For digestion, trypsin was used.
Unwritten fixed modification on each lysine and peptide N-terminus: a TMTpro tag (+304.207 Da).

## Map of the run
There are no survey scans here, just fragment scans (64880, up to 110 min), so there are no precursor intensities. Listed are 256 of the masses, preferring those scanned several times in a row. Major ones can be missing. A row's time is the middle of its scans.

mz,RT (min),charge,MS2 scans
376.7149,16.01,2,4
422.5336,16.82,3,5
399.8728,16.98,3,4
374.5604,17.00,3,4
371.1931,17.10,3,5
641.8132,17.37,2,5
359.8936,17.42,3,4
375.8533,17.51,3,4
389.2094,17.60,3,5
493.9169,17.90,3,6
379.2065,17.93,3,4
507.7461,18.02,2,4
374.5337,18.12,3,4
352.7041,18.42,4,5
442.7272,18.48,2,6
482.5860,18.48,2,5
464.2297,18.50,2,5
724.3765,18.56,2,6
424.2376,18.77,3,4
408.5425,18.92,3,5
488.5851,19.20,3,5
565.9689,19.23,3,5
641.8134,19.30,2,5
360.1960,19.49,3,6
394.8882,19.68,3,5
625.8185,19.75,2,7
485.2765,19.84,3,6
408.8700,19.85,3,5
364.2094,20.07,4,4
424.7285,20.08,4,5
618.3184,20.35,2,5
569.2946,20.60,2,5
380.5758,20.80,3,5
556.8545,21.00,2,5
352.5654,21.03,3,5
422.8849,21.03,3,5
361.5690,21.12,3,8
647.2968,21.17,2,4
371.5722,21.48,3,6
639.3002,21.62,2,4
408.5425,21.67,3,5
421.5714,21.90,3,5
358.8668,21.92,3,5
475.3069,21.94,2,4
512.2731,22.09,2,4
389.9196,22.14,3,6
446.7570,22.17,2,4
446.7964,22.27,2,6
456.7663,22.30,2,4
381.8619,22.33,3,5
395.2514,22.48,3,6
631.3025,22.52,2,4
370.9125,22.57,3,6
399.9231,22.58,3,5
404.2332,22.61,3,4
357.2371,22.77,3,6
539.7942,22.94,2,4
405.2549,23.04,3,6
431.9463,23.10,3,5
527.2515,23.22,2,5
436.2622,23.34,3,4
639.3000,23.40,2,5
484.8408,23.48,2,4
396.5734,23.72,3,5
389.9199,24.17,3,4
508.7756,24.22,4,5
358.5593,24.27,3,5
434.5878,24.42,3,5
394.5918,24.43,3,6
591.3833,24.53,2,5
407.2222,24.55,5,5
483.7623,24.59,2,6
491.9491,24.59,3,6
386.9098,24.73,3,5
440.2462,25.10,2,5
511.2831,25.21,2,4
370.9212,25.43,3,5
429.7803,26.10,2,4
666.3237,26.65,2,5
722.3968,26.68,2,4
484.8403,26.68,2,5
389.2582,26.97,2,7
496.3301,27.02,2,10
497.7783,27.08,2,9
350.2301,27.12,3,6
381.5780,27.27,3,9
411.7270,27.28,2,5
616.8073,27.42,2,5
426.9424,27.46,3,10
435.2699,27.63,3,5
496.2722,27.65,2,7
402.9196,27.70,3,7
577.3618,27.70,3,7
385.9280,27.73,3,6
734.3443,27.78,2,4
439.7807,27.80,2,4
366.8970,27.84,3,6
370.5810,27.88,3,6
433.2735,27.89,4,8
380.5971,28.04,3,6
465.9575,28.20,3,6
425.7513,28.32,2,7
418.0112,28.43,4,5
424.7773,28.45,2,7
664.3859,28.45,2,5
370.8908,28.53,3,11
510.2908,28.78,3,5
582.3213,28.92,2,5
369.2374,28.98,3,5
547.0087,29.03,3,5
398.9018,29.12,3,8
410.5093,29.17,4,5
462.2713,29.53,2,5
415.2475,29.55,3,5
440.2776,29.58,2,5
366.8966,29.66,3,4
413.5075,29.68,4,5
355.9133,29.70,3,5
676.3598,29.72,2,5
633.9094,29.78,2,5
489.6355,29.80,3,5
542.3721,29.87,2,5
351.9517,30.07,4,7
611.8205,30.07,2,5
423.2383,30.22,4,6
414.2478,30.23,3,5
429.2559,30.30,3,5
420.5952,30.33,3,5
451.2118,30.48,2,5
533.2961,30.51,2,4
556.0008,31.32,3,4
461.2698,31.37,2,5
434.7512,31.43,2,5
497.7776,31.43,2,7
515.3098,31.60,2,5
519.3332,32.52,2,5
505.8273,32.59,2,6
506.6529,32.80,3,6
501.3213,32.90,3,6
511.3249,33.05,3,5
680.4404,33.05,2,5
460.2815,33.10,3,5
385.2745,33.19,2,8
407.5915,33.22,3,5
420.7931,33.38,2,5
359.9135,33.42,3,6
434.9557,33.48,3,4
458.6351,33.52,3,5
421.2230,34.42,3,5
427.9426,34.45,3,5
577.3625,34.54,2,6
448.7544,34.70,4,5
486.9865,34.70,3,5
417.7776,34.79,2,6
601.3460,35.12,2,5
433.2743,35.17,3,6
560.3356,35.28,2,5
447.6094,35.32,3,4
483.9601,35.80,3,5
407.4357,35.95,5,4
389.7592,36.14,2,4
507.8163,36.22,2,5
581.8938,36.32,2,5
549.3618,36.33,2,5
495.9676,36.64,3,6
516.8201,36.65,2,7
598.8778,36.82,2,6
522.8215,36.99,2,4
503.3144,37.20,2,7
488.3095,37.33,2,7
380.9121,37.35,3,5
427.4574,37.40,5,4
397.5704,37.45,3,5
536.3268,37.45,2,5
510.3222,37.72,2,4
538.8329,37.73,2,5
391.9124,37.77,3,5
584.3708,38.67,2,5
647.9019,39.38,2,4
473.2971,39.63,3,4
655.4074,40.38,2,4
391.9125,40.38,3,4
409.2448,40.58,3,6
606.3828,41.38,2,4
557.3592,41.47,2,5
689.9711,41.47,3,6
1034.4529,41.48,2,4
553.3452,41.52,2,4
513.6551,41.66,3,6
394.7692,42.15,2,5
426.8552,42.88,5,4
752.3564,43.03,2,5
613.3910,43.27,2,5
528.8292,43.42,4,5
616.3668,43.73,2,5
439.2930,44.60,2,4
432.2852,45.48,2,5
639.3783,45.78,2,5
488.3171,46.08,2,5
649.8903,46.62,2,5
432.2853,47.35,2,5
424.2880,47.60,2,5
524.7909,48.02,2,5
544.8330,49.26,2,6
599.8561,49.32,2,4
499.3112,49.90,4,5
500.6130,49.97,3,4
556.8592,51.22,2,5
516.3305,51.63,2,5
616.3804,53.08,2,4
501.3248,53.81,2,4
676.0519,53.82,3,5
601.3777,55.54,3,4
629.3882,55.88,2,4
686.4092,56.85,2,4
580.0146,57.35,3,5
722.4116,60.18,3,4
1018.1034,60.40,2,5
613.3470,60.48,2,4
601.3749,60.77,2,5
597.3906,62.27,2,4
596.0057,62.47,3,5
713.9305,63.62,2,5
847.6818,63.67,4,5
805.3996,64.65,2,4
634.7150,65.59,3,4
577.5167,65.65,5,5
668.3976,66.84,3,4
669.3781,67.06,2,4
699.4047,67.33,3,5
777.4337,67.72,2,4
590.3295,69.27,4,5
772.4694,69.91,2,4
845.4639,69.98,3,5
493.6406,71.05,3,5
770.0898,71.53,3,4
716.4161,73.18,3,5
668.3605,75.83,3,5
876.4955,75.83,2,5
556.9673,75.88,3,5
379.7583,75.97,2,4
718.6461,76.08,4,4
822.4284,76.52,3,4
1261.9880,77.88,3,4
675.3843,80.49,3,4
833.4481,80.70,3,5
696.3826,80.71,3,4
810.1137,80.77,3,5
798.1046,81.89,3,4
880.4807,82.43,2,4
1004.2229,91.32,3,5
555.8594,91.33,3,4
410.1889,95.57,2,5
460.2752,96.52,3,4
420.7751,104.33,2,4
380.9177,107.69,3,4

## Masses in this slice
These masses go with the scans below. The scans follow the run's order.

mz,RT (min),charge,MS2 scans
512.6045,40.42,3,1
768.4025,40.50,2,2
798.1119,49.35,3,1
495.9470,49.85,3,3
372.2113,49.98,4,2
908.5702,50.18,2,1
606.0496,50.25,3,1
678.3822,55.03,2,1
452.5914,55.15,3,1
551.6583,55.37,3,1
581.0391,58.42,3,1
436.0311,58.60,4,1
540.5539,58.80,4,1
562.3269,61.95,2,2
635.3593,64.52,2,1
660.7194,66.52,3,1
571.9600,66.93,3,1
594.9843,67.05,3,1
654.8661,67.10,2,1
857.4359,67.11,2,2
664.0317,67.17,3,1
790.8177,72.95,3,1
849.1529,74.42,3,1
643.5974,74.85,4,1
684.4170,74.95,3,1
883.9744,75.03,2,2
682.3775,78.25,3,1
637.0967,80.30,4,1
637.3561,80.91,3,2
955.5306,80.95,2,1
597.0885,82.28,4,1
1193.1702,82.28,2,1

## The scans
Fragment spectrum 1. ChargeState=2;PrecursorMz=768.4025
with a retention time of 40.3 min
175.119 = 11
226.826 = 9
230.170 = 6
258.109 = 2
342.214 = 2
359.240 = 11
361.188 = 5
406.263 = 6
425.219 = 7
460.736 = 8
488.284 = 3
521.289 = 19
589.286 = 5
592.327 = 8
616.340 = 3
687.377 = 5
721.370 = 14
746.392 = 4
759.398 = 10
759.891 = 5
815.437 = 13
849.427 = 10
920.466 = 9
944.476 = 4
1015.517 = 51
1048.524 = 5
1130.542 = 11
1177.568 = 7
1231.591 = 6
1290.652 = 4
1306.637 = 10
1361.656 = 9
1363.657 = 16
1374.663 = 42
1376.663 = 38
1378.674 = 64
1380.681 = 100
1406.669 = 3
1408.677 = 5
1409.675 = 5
Ions assigned: 175.119 y1, 359.240 y3, 488.284 y4, 616.340 y5, 687.377 y6, 815.437 y7, 944.476 y8, 1015.517 y9, 1130.542 y10, 406.263 b1, 521.289 b2, 592.327 b3, 721.370 b4, 849.427 b5, 920.466 b6, 1048.524 b7, 1177.568 b8, 1290.652 b9, 342.214 y3-NH3, 759.398 prec-H2O 2+, 759.891 prec-NH3 2+
Rank 1: TDAEQAQELAR
Match confidence: near certain
Also possible: none

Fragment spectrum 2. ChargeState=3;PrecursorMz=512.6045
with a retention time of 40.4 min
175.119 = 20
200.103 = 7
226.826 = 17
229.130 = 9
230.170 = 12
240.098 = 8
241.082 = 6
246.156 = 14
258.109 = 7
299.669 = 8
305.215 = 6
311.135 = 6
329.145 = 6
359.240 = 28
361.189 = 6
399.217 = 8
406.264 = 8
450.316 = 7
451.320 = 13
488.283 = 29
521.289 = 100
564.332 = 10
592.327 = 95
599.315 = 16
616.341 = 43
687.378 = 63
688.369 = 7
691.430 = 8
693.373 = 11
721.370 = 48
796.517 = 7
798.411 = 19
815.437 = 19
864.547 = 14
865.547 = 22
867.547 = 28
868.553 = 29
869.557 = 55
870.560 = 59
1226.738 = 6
Same neutral mass as scan 1, at another charge and at about the same time. The peaks in common include scan 1's b3, b4, y1, y3, y4, y5, y6 and y7.
Ions assigned: 175.119 y1, 246.156 y2, 359.240 y3, 488.283 y4, 616.341 y5, 687.378 y6, 815.437 y7, 406.264 b1, 521.289 b2, 592.327 b3, 721.370 b4, 229.130 y2-NH3, 599.315 y5-NH3, 299.669 y5-H2O 2+, 798.411 y7-NH3, 399.217 y7-H2O 2+, 564.332 a3, 693.373 a4, 200.103 QA internal, 240.098 EQ-H2O internal, 258.109 EQ internal, 311.135 AEQ-H2O internal, 329.145 AEQ internal, 305.215 cleaved tag
Rank 1: TDAEQAQELAR
Match confidence: near certain
Also possible: none

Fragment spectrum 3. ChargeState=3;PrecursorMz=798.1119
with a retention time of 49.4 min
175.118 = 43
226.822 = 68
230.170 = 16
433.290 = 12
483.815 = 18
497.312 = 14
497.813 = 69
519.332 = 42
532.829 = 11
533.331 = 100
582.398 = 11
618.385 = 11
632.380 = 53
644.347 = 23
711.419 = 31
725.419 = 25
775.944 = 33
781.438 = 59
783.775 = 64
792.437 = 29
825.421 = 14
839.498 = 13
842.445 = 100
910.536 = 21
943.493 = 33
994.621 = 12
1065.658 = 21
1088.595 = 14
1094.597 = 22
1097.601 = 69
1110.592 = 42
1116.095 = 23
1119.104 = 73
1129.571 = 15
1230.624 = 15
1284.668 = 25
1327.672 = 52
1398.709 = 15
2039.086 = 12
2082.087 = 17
Ions assigned: 175.118 y1, 644.347 y5, 842.445 y7, 943.493 y8, 1129.571 y9, 1230.624 y10, 1327.672 y11, 1398.709 y12, 433.290 b2 2+, 994.621 b3, 497.813 b3 2+, 1065.658 b4, 533.331 b4 2+, 632.380 b6 2+, 725.419 b7 2+, 775.944 b8 2+, 825.421 y7-NH3, 792.437 prec-NH3 3+
Rank 1: KQEAPTWTPTPNTR[Deamidated]R
Match confidence: near certain
Also possible: none

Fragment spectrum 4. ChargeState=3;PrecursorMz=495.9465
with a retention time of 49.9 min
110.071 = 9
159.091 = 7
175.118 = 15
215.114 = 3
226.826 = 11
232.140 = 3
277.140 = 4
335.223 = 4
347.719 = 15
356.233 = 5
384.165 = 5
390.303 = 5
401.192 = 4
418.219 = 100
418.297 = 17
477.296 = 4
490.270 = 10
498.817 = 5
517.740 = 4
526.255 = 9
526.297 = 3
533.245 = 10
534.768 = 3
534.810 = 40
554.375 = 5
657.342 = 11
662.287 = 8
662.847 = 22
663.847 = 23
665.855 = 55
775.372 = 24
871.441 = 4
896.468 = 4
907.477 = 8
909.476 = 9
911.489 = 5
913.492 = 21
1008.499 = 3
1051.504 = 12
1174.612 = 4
Ions assigned: 175.118 y1, 232.140 y2, 418.219 y3, 533.245 y4, 662.287 y5, 775.372 y6, 534.768 y8 2+, 418.297 b1, 356.233 b3 2+, 477.296 b5 2+, 534.810 b6 2+, 215.114 y2-NH3, 401.192 y3-NH3, 1051.504 y8-NH3, 526.255 y8-NH3 2+, 347.719 b3-NH3 2+, 526.297 b6-NH3 2+, 390.303 a1, 490.270 prec-NH3 3+, 110.071 H immonium, 159.091 W immonium
Rank 1: IHRLEDWGR
Match confidence: near certain
Also possible: none

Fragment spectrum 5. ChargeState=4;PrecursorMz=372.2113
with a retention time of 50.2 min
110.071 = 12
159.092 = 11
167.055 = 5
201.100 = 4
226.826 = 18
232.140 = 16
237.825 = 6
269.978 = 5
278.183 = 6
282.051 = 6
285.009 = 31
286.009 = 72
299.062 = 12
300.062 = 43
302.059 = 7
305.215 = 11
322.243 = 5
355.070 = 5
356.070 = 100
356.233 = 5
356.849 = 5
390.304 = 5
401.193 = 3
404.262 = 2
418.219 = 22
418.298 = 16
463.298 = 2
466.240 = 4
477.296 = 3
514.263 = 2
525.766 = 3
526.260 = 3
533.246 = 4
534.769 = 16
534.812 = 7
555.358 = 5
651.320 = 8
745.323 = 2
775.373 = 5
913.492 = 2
The same neutral mass as scan 4, in a different charge state and at about the same time. The peaks in common include scan 4's b3 2+, b5 2+, b6 2+, y2, y3, y4, y6 and y8 2+.
Ions assigned: 232.140 y2, 418.219 y3, 533.246 y4, 775.373 y6, 466.240 y7 2+, 534.769 y8 2+, 356.849 y8 3+, 418.298 b1, 555.358 b2, 278.183 b2 2+, 356.233 b3 2+, 237.825 b3 3+, 477.296 b5 2+, 534.812 b6 2+, 401.193 y3-NH3, 201.100 y3-NH3 2+, 525.766 y8-H2O 2+, 526.260 y8-NH3 2+, 404.262 b4-NH3 2+, 390.304 a1, 514.263 RLED internal, 110.071 H immonium, 159.092 W immonium, 305.215 cleaved tag
Rank 1: IHRLEDWGR
Match confidence: near certain
Also possible: none

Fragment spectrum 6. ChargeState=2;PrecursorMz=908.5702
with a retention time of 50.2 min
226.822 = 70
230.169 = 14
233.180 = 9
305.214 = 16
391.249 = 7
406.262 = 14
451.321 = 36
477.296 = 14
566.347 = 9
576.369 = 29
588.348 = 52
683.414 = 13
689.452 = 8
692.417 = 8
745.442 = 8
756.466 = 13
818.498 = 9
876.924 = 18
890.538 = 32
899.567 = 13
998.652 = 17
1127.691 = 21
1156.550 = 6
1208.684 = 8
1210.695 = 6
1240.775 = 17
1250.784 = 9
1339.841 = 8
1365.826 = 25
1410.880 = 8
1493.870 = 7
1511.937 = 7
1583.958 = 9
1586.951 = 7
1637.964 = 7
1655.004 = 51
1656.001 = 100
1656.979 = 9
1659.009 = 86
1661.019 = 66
Ions assigned: 451.321 y1, 566.347 y2, 998.652 y3, 1127.691 y4, 1240.775 y5, 1339.841 y6, 1410.880 y7, 406.262 b1, 477.296 b2, 576.369 b3, 689.452 b4, 818.498 b5, 1250.784 b6, 1365.826 b7, 683.414 b7 2+, 899.567 prec-H2O 2+, 305.214 cleaved tag
Rank 1: TAVIEKDK
Match confidence: near certain
Also possible: none

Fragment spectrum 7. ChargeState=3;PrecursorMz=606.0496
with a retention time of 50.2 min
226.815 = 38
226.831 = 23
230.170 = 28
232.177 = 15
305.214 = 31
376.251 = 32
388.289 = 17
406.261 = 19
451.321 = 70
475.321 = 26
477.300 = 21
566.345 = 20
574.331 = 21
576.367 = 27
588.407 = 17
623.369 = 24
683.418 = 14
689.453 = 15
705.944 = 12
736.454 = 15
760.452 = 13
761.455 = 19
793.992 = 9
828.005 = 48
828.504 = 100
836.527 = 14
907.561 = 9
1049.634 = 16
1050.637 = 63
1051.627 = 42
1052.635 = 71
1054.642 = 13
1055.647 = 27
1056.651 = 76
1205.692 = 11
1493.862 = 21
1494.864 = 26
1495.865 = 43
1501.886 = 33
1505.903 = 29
The same neutral mass as scan 6, at another charge and at about the same time. Recurring here: that scan's b1, b2, b3, b4, b7 2+, y1 and y2.
Ions assigned: 451.321 y1, 566.345 y2, 705.944 y7 2+, 406.261 b1, 477.300 b2, 576.367 b3, 689.453 b4, 683.418 b7 2+, 305.214 cleaved tag
Rank 1: TAVIEKDK
Match confidence: near certain
Also possible: none

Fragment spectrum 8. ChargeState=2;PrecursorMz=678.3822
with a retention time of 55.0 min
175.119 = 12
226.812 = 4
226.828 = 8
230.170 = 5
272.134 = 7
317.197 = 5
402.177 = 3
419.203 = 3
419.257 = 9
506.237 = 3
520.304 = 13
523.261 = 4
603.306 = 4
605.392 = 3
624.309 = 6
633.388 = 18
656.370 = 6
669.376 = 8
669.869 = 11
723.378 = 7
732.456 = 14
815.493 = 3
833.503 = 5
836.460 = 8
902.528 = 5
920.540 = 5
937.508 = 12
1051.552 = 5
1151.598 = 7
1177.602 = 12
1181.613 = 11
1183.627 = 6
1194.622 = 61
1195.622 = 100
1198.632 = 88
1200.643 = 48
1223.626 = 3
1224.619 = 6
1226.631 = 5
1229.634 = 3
Ions assigned: 175.119 y1, 523.261 y4, 624.309 y5, 723.378 y6, 836.460 y7, 937.508 y8, 419.257 b1, 520.304 b2, 633.388 b3, 732.456 b4, 833.503 b5, 920.540 b6, 272.134 y2-NH3, 419.203 y3-NH3, 506.237 y4-NH3, 815.493 b5-H2O, 902.528 b6-H2O, 605.392 a3, 669.376 prec-H2O 2+, 669.869 prec-NH3 2+
Rank 1: NTIVTSFNR
Match confidence: near certain
Also possible: none

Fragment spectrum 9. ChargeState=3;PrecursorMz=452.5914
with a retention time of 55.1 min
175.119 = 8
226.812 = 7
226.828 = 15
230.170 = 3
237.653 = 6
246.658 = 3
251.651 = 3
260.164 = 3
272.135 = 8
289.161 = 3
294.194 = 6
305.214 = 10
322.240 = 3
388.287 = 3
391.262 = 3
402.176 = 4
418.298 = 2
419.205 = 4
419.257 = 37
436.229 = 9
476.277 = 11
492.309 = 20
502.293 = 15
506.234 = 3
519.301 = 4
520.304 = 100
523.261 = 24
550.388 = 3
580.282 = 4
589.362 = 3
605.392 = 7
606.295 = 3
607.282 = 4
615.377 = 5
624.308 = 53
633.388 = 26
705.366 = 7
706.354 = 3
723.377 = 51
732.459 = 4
The same neutral mass as scan 8, at another charge and at about the same time. Shared peaks include scan 8's b1, b2, b3, b4, y1, y4, y5 and y6.
Ions assigned: 175.119 y1, 289.161 y2, 436.229 y3, 523.261 y4, 624.308 y5, 723.377 y6, 419.257 b1, 520.304 b2, 633.388 b3, 732.459 b4, 272.135 y2-NH3, 419.205 y3-NH3, 506.234 y4-NH3, 606.295 y5-H2O, 607.282 y5-NH3, 705.366 y6-H2O, 706.354 y6-NH3, 502.293 b2-H2O, 615.377 b3-H2O, 391.262 a1, 492.309 a2, 605.392 a3, 305.214 cleaved tag
Rank 1: NTIVTSFNR
Match confidence: near certain
Also possible: none

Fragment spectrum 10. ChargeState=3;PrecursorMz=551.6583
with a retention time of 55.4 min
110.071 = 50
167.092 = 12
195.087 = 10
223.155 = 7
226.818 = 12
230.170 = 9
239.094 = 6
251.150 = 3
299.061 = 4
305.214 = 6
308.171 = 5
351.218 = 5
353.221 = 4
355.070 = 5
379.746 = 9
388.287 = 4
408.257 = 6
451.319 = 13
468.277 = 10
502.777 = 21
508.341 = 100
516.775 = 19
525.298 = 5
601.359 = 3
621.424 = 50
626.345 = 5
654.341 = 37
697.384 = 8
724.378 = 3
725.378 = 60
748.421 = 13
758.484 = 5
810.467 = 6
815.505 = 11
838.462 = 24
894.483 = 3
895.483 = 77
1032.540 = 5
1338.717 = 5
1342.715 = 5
Ions assigned: 451.319 y1, 621.424 y3, 758.484 y4, 379.746 y4 2+, 725.378 b3, 895.483 b5, 1032.540 b6, 516.775 b6 2+, 697.384 a3, 167.092 HG-CO internal, 195.087 HG internal, 308.171 VAH internal, 110.071 H immonium, 305.214 cleaved tag
Rank 1: EQYVAHGLK
Match confidence: likely
Also possible: EQYVAHLGK (long shot)
The order of two neighbouring residues is in doubt.

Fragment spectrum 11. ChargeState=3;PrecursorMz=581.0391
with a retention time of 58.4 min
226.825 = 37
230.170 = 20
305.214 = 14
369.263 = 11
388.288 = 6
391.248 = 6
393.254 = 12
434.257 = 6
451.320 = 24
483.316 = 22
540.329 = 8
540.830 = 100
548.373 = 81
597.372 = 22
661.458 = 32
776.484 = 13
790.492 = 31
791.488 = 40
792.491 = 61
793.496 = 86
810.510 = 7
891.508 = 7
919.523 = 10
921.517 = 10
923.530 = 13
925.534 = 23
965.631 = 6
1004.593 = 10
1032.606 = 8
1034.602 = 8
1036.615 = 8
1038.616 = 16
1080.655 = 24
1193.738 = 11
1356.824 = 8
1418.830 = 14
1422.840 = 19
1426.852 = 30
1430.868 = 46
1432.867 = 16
Ions assigned: 451.320 y1, 548.373 y2, 661.458 y3, 776.484 y4, 891.508 y5, 1004.593 y6, 369.263 b1 2+, 965.631 b3, 483.316 b3 2+, 1080.655 b4, 540.830 b4 2+, 1193.738 b5, 597.372 b5 2+, 305.214 cleaved tag
Rank 1: KLDDLPK
Match confidence: near certain
Also possible: none

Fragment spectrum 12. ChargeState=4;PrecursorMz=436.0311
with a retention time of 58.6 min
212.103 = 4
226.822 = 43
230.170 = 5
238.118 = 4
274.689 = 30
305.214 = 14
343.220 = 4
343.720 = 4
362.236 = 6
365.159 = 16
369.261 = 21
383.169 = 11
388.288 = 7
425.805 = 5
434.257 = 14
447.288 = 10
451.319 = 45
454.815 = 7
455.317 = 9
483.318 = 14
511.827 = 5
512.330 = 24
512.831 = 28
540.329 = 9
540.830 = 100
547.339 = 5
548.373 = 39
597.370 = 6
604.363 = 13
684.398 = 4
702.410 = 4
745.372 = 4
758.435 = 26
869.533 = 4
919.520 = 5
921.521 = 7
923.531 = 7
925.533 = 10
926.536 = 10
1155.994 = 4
The same neutral mass as scan 11, at another charge and at about the same time. The peaks in common include scan 11's b1 2+, b3 2+, b4 2+, b5 2+, y1 and y2.
Ions assigned: 451.319 y1, 548.373 y2, 274.689 y2 2+, 369.261 b1 2+, 425.805 b2 2+, 483.318 b3 2+, 540.830 b4 2+, 597.370 b5 2+, 305.214 cleaved tag
Rank 1: KLDDLPK
Match confidence: near certain
Also possible: none

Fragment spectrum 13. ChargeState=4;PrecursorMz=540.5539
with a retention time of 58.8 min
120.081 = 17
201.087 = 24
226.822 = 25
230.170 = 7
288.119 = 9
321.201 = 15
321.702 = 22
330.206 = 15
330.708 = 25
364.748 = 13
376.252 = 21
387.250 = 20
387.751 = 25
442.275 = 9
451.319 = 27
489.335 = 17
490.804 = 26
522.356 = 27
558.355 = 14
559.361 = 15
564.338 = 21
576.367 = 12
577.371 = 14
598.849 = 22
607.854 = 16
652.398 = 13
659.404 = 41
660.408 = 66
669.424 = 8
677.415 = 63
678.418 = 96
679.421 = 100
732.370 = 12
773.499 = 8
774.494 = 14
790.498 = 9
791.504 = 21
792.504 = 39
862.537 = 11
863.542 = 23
Ions assigned: 451.319 y1, 522.356 y2, 669.424 y3, 490.804 b4 2+, 564.338 b5 2+, 607.854 b6 2+, 652.398 y3-NH3, 598.849 b6-H2O 2+, 120.081 F immonium
Rank 1: GKGEFSM[Oxidation]EFAK
Match confidence: near certain
Also possible: none

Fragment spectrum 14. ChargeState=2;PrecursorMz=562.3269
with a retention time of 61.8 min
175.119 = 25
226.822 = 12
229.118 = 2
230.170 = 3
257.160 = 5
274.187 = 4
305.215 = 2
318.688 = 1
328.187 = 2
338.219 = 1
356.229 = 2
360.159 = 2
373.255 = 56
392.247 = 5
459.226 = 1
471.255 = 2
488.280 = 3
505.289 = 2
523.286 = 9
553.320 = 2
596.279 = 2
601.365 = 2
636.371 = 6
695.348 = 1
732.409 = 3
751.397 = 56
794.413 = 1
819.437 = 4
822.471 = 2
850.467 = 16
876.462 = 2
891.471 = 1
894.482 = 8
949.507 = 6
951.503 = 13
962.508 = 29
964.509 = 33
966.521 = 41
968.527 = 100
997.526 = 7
Ions assigned: 175.119 y1, 274.187 y2, 373.255 y3, 488.280 y4, 601.365 y5, 732.409 y6, 392.247 b1, 523.286 b2, 636.371 b3, 751.397 b4, 850.467 b5, 257.160 y2-NH3, 356.229 y3-NH3, 471.255 y4-NH3, 822.471 a5, 553.320 prec-H2O 2+, 229.118 LD internal, 328.187 LDV internal, 360.159 MLD internal, 459.226 MLDV internal, 305.215 cleaved tag
Rank 1: SMLDVVR
Match confidence: near certain
Also possible: none

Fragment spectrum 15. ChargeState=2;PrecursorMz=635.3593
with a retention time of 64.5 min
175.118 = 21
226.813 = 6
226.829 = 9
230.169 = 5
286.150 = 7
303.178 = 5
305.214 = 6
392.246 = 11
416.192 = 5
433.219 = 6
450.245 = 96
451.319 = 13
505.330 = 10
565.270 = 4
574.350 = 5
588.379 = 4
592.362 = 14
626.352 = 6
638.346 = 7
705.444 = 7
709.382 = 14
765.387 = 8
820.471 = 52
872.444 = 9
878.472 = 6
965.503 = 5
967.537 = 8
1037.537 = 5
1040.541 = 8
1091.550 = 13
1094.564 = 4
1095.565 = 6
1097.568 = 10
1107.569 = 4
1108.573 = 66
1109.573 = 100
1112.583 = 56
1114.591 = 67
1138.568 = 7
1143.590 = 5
Ions assigned: 175.118 y1, 303.178 y2, 450.245 y3, 565.270 y4, 765.387 y6, 878.472 y7, 392.246 b1, 505.330 b2, 592.362 b3, 705.444 b4, 820.471 b5, 967.537 b6, 286.150 y2-NH3, 433.219 y3-NH3, 574.350 b3-H2O, 626.352 prec-H2O 2+, 305.214 cleaved tag
Rank 1: SISLDFQR
Match confidence: near certain
Also possible: none

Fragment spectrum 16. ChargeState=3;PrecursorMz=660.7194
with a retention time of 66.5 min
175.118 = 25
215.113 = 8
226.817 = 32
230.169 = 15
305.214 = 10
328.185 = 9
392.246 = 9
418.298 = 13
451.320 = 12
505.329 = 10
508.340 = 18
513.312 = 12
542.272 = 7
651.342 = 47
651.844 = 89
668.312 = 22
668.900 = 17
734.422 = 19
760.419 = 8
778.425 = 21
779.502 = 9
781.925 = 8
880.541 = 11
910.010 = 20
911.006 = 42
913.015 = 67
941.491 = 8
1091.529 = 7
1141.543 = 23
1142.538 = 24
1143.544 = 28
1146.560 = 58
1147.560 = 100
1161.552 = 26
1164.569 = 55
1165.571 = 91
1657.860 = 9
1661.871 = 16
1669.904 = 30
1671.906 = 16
Ions assigned: 175.118 y1, 513.312 y4, 781.925 y10 2+, 418.298 b1, 668.900 b6 2+, 734.422 b7 2+, 305.214 cleaved tag
Rank 1: LLDKEEMPLQR
Match confidence: very likely
Also possible: none

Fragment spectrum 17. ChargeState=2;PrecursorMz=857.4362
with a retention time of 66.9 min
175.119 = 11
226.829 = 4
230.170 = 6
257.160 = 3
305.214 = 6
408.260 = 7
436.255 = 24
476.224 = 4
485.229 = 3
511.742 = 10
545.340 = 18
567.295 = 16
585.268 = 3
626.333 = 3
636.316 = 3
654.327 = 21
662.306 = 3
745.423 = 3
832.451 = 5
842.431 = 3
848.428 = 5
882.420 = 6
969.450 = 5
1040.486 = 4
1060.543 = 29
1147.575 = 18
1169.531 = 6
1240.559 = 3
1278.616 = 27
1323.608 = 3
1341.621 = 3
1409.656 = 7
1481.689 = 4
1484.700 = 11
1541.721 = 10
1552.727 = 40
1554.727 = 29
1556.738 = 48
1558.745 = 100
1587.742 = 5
Ions assigned: 175.119 y1, 545.340 y5, 745.423 y7, 832.451 y8, 1060.543 y10, 1147.575 y11, 1278.616 y12, 436.255 b1, 567.295 b2, 654.327 b3, 882.420 b5, 969.450 b6, 1040.486 b7, 1169.531 b8, 1240.559 b9, 1341.621 b10, 257.160 y2-NH3, 636.316 b3-H2O, 1323.608 b10-H2O, 408.260 a1, 626.333 a3, 848.428 prec-H2O 2+, 305.214 cleaved tag
Rank 1: MMSPMSAEATVVR
Match confidence: near certain
Also possible: none

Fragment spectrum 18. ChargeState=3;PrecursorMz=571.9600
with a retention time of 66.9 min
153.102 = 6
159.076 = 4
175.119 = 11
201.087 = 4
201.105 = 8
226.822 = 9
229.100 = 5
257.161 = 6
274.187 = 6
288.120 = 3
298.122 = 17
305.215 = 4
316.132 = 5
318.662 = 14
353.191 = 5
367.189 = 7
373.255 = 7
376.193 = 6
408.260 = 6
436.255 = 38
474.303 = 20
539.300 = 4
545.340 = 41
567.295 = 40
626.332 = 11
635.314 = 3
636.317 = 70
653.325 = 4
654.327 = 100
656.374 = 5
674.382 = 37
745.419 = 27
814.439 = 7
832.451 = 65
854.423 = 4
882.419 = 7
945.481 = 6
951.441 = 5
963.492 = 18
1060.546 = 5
Same neutral mass as scan 17, in a different charge state and at about the same time. Shared peaks include that scan's b2, b3, b5, y1, y5, y7, y8 and y10.
Ions assigned: 175.119 y1, 274.187 y2, 373.255 y3, 474.303 y4, 545.340 y5, 674.382 y6, 745.419 y7, 832.451 y8, 963.492 y9, 1060.546 y10, 436.255 b1, 567.295 b2, 654.327 b3, 882.419 b5, 257.161 y2-NH3, 656.374 y6-H2O, 814.439 y8-H2O, 945.481 y9-H2O, 636.317 b3-H2O, 951.441 b6-H2O, 408.260 a1, 539.300 a2, 626.332 a3, 854.423 a5, 159.076 SA internal, 201.087 AE internal, 201.105 PM-CO internal, 229.100 PM internal, 288.120 SAE internal, 298.122 MSP-H2O internal, 316.132 MSP internal, 305.215 cleaved tag
Rank 1: MMSPMSAEATVVR
Match confidence: near certain
Also possible: none

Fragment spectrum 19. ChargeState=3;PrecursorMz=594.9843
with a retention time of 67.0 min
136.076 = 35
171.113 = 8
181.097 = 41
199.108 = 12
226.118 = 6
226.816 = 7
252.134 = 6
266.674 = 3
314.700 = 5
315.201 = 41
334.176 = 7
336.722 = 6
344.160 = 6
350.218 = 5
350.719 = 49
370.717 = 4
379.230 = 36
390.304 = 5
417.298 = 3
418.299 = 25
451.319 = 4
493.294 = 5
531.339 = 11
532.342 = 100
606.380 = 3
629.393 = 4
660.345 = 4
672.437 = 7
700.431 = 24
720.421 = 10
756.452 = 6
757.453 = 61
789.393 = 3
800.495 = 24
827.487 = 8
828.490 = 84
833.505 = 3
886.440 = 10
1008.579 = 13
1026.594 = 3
Ions assigned: 493.294 b2, 606.380 b3, 720.421 b4, 833.505 b5, 660.345 y6-CH4SO, 789.393 y7-CH4SO, 886.440 y8-CH4SO
Rank 1: STLNLPETGFPM[Oxidation]R
Match confidence: very likely
Also possible: none

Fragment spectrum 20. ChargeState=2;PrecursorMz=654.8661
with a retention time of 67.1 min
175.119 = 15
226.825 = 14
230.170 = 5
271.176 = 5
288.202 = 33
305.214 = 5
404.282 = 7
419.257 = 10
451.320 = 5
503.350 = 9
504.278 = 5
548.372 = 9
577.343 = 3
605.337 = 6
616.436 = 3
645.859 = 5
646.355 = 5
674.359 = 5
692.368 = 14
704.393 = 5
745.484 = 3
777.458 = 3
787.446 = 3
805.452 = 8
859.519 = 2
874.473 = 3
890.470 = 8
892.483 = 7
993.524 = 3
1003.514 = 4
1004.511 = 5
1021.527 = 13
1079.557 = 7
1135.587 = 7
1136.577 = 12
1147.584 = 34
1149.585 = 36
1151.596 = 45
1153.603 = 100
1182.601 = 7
Ions assigned: 175.119 y1, 288.202 y2, 504.278 y4, 704.393 y6, 890.470 y7, 419.257 b1, 605.337 b2, 692.368 b3, 805.452 b4, 892.483 b5, 1021.527 b6, 271.176 y2-NH3, 674.359 b3-H2O, 787.446 b4-H2O, 874.473 b5-H2O, 1003.514 b6-H2O, 577.343 a2, 777.458 a4, 993.524 a6, 645.859 prec-H2O 2+, 646.355 prec-NH3 2+, 305.214 cleaved tag
Rank 1: NWSISELR
Match confidence: near certain
Also possible: none

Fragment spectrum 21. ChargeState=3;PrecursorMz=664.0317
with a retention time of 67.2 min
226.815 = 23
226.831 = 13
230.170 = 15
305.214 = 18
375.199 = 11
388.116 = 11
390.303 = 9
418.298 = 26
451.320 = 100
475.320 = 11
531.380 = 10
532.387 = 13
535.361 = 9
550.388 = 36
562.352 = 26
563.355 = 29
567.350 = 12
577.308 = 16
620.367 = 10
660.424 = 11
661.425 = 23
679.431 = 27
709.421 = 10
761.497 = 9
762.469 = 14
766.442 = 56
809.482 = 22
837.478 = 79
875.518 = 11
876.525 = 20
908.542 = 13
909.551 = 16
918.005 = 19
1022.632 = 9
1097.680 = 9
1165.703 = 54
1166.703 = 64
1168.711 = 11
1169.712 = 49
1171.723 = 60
Ions assigned: 451.320 y1, 550.388 y2, 679.431 y3, 577.308 y7 2+, 475.320 b2, 562.352 b3, 709.421 b4, 766.442 b5, 837.478 b6, 661.425 y3-H2O, 762.469 y4-CH4SO, 809.482 a6, 305.214 cleaved tag
Rank 1: GLSFGAPTEM[Oxidation]EVK
Match confidence: near certain
Also possible: none

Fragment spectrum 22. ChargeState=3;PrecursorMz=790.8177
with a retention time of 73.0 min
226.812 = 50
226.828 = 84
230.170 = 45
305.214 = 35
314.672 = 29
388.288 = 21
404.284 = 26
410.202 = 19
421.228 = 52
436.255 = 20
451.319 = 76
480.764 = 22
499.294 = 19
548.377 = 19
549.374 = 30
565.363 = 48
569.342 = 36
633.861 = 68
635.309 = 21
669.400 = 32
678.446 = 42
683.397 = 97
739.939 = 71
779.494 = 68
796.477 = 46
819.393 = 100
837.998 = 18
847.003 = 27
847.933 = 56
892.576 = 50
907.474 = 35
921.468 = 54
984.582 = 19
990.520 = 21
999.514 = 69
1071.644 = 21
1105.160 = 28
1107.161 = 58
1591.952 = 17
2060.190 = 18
Ions assigned: 451.319 y1, 565.363 y2, 678.446 y3, 779.494 y4, 892.576 y5, 404.284 b1, 569.342 b5 2+, 633.861 b6 2+, 683.397 b7 2+, 739.939 b8 2+, 1591.952 b9, 796.477 b9 2+, 847.003 b10 2+, 837.998 b10-H2O 2+, 305.214 cleaved tag
Rank 1: VQ[Deamidated]GKDEVILTLNK
Match confidence: very likely
Also possible: none

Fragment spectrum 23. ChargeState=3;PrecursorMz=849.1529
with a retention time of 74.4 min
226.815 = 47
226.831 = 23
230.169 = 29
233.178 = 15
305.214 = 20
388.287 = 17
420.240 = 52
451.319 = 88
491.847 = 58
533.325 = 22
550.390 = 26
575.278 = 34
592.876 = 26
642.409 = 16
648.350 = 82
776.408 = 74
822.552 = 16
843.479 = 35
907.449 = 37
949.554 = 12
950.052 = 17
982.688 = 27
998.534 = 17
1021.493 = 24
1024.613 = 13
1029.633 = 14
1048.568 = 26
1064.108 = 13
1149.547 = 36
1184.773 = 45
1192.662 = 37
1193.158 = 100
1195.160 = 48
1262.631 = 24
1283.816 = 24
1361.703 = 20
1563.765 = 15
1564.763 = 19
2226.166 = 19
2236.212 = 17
Ions assigned: 451.319 y1, 550.390 y2, 982.688 y3, 491.847 y3 2+, 592.876 y5 2+, 1283.816 y6, 642.409 y6 2+, 949.554 y11 2+, 420.240 b1, 533.325 b2, 648.350 b3, 776.408 b4, 907.449 b5, 1021.493 b6, 1149.547 b7, 1262.631 b8, 1361.703 b9, 1563.765 b11, 998.534 b12 2+, 843.479 prec-NH3 3+, 305.214 cleaved tag, 950.052 y11 2+ isotope, 1564.763 b11 isotope
Rank 1: DLDQMNQLVSDKVK
Match confidence: near certain
Also possible: none

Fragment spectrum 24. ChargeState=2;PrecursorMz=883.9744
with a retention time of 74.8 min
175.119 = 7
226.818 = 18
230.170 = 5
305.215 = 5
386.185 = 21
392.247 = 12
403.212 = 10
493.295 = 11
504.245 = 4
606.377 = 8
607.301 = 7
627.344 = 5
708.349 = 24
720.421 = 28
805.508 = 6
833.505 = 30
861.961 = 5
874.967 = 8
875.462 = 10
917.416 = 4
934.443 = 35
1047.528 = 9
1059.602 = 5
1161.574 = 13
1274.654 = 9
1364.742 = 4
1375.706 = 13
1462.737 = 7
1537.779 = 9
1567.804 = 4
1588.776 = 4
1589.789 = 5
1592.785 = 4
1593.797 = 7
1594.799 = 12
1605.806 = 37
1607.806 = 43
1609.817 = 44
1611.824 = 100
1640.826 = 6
Relative to scan 19, the neutral mass is about 16.00 Da lighter. The peaks in common include scan 19's b2, b3, b4 and b5.
Ions assigned: 175.119 y1, 403.212 y3, 607.301 y5, 708.349 y6, 934.443 y8, 1047.528 y9, 1161.574 y10, 1274.654 y11, 1375.706 y12, 392.247 b1, 493.295 b2, 606.377 b3, 720.421 b4, 833.505 b5, 1059.602 b7, 1364.742 b10, 386.185 y3-NH3, 917.416 y8-NH3, 805.508 a5, 874.967 prec-H2O 2+, 875.462 prec-NH3 2+, 305.215 cleaved tag
Rank 1: STLNLPETGFPMR
Match confidence: near certain
Also possible: none

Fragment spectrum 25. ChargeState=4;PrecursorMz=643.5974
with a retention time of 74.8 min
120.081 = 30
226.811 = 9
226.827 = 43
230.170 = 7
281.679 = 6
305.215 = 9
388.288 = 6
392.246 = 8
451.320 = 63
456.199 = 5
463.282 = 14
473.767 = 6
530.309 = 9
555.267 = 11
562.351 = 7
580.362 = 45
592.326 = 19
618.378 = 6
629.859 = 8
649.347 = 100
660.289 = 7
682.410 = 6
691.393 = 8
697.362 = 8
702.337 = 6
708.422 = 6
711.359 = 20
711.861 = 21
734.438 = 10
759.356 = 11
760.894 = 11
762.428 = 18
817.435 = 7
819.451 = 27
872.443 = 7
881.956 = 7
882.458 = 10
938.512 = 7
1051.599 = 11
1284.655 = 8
Ions assigned: 451.320 y1, 580.362 y2, 708.422 y3, 938.512 y5, 1051.599 y6, 392.246 b1, 463.282 b2, 592.326 b3, 649.347 b4, 762.428 b5, 819.451 b6, 1284.655 b10, 711.359 b11 2+, 760.894 b12 2+, 817.435 b13 2+, 881.956 b14 2+, 562.351 y2-H2O, 281.679 y2-H2O 2+, 691.393 y3-NH3, 734.438 a5, 456.199 GNFH internal, 120.081 F immonium, 305.215 cleaved tag, 711.861 b11 2+ isotope, 882.458 b14 2+ isotope
Rank 1: SAEGLGFGNFHVIETQEK
Match confidence: near certain
Also possible: none

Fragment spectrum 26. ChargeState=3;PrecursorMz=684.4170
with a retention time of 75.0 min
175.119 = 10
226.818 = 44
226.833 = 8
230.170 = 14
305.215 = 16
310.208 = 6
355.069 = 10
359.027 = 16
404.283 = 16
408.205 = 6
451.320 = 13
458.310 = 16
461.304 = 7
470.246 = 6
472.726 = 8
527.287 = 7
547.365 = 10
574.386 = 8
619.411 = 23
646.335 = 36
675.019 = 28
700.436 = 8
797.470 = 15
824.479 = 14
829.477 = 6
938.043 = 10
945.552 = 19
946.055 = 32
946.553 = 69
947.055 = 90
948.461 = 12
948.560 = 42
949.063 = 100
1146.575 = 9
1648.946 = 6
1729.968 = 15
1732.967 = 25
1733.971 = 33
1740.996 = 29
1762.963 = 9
Ions assigned: 175.119 y1, 458.310 y4, 700.436 y6, 829.477 y7, 824.479 y12 2+, 404.283 b1, 461.304 b2, 574.386 b3, 547.365 b5 2+, 797.470 b9 2+, 305.215 cleaved tag
Rank 1: VGLSKEEIELLGR
Match confidence: very likely
Also possible: none

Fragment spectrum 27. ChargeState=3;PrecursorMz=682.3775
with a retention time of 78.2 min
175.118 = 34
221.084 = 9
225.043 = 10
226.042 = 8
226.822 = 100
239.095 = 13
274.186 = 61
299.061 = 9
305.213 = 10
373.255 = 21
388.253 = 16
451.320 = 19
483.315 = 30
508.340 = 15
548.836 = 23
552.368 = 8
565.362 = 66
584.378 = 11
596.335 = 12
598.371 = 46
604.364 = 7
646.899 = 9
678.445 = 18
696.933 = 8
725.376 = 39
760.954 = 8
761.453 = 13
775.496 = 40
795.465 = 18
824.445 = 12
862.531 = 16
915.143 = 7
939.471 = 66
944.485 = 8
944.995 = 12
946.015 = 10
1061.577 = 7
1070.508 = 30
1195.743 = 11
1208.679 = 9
Ions assigned: 451.320 y1, 508.340 y2, 565.362 y3, 678.445 y4, 775.496 y5, 388.253 y5 2+, 862.531 y6, 596.335 b3, 725.376 b4, 824.445 b5, 939.471 b6, 1070.508 b7, 305.213 cleaved tag
Rank 1: AGYEVDMISPLGGK
Match confidence: near certain
Also possible: none

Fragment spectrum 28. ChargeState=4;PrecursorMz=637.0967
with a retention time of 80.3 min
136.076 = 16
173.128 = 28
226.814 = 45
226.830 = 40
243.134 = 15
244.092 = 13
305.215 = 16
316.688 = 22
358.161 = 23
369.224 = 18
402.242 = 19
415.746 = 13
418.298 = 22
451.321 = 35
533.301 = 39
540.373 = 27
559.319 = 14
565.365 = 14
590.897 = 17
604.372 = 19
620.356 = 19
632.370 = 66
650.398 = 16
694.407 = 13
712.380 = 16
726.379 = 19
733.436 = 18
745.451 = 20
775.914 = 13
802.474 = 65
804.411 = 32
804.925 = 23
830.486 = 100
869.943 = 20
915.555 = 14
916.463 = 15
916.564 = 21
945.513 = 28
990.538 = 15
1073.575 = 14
Ions assigned: 451.321 y1, 565.365 y2, 694.407 y3, 418.298 b1, 726.379 b10 2+, 775.914 b11 2+, 869.943 b13 2+, 136.076 Y immonium, 305.215 cleaved tag
Rank 1: LEVYGIHN[Deamidated]GYVGMIENK
Match confidence: likely
Also possible: none

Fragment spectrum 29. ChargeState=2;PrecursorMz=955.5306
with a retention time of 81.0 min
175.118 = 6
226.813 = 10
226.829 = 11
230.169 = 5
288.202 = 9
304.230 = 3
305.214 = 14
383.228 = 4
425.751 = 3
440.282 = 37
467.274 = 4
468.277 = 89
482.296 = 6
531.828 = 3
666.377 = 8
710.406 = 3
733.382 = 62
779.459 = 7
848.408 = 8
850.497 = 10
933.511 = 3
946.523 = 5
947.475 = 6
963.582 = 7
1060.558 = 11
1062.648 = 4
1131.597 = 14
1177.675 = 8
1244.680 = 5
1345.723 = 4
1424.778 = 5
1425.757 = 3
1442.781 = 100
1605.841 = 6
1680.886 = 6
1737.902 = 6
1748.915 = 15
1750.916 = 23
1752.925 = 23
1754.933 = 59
Ions assigned: 175.118 y1, 288.202 y2, 733.382 y6, 848.408 y7, 947.475 y8, 1060.558 y9, 1131.597 y10, 1244.680 y11, 1345.723 y12, 1442.781 y13, 468.277 b1, 666.377 b3, 779.459 b4, 850.497 b5, 963.582 b6, 1062.648 b7, 1177.675 b8, 1424.778 y13-H2O, 1425.757 y13-NH3, 1605.841 b12-NH3, 440.282 a1, 946.523 prec-H2O 2+, 383.228 PTLA internal, 305.214 cleaved tag
Rank 1: YPTLALVDSTQELR
Match confidence: near certain
Also possible: none

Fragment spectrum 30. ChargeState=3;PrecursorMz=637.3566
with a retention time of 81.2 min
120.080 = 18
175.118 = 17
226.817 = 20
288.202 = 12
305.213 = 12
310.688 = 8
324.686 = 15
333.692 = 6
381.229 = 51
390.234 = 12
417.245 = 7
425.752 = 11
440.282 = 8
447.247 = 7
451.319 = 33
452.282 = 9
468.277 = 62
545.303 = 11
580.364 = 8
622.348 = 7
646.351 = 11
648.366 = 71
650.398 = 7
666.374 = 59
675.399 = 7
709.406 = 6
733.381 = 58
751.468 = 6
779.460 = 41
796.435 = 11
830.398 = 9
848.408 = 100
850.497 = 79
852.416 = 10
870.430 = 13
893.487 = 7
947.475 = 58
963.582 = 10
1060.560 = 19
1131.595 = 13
The same neutral mass as scan 29, at another charge and at about the same time. The peaks in common include scan 29's b6, y1, y2, y6, y7, y8, y9 and y10.
Ions assigned: 175.118 y1, 288.202 y2, 417.245 y3, 545.303 y4, 646.351 y5, 733.381 y6, 848.408 y7, 947.475 y8, 1060.560 y9, 1131.595 y10, 468.277 b1, 666.374 b3, 779.460 b4, 850.497 b5, 963.582 b6, 830.398 y7-H2O, 648.366 b3-H2O, 440.282 a1, 751.468 a4, 305.213 cleaved tag
Rank 1: YPTLALVDSTQELR
Match confidence: near certain
Also possible: none

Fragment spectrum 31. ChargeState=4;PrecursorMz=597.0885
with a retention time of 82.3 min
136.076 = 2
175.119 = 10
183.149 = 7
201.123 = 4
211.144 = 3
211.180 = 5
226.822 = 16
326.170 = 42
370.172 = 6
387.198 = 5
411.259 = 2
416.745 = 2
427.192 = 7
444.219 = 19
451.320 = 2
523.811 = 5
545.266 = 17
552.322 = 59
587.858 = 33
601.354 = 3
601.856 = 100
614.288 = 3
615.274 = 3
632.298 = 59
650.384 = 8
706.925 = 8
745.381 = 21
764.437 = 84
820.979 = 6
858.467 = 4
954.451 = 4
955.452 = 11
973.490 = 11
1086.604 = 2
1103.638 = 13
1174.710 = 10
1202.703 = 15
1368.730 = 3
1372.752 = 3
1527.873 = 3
Ions assigned: 175.119 y1, 387.198 y3, 444.219 y4, 545.266 y5, 632.298 y6, 745.381 y7, 858.467 y8, 973.490 y9, 416.745 b4 2+, 523.811 b6 2+, 1103.638 b7, 552.322 b7 2+, 1202.703 b8, 601.856 b8 2+, 650.384 b9 2+, 706.925 b10 2+, 1527.873 b11, 764.437 b11 2+, 820.979 b12 2+, 370.172 y3-NH3, 427.192 y4-NH3, 614.288 y6-H2O, 615.274 y6-NH3, 1086.604 b7-NH3, 1174.710 a8, 183.149 PI-CO internal, 201.123 IS internal, 211.144 PI internal, 326.170 PID internal
Rank 1: RIEELTGVPIDIISTGPDR
Match confidence: near certain
Also possible: none

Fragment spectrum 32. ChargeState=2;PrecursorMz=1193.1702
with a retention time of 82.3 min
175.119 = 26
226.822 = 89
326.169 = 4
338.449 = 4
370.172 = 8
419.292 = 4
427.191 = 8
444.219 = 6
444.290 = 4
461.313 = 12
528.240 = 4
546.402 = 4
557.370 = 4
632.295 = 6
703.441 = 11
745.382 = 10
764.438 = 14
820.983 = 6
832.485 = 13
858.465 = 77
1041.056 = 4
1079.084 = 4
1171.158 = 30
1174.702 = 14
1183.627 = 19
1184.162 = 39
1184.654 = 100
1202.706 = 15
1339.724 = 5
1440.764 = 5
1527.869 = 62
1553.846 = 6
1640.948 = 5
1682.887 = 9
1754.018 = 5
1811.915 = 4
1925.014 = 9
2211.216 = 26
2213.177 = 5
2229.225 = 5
The same neutral mass as scan 31, in a different charge state and at about the same time. Recurring here: that scan's b11, b11 2+, b12 2+, y1, y4, y6, y7 and y8.
Ions assigned: 175.119 y1, 444.219 y4, 632.295 y6, 745.382 y7, 858.465 y8, 1183.627 y11, 1339.724 y13, 1440.764 y14, 1553.846 y15, 1682.887 y16, 1811.915 y17, 1925.014 y18, 461.313 b1, 703.441 b3, 832.485 b4, 1202.706 b8, 1527.869 b11, 764.438 b11 2+, 1640.948 b12, 820.983 b12 2+, 1754.018 b13, 2211.216 b18, 370.172 y3-NH3, 427.191 y4-NH3, 528.240 y5-NH3, 557.370 b2-NH3, 546.402 a2, 1174.702 a8, 1184.162 prec-H2O 2+, 1184.654 prec-NH3 2+, 326.169 PID internal
Rank 1: RIEELTGVPIDIISTGPDR
Match confidence: near certain
Also possible: none

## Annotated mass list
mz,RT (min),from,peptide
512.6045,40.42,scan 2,TDAEQAQELAR
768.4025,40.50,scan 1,TDAEQAQELAR
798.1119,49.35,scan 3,KQEAPTWTPTPNTR[Deamidated]R
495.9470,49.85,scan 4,IHRLEDWGR
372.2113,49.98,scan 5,IHRLEDWGR
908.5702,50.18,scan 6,TAVIEKDK
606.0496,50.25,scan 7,TAVIEKDK
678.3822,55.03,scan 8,NTIVTSFNR
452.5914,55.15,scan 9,NTIVTSFNR
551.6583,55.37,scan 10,EQYVAHGLK (uncertain)
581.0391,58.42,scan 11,KLDDLPK
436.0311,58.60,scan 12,KLDDLPK
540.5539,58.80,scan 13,GKGEFSM[Oxidation]EFAK
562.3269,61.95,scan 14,SMLDVVR
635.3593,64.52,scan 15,SISLDFQR
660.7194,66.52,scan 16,LLDKEEMPLQR
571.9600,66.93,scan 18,MMSPMSAEATVVR
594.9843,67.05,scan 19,STLNLPETGFPM[Oxidation]R
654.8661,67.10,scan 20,NWSISELR
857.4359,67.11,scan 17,MMSPMSAEATVVR
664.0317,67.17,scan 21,GLSFGAPTEM[Oxidation]EVK
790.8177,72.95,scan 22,VQ[Deamidated]GKDEVILTLNK
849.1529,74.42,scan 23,DLDQMNQLVSDKVK
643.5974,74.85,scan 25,SAEGLGFGNFHVIETQEK
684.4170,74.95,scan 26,VGLSKEEIELLGR
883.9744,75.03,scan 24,STLNLPETGFPMR
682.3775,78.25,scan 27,AGYEVDMISPLGGK
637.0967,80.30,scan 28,LEVYGIHN[Deamidated]GYVGMIENK (uncertain)
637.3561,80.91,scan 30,YPTLALVDSTQELR
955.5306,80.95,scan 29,YPTLALVDSTQELR
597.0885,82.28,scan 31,RIEELTGVPIDIISTGPDR
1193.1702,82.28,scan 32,RIEELTGVPIDIISTGPDR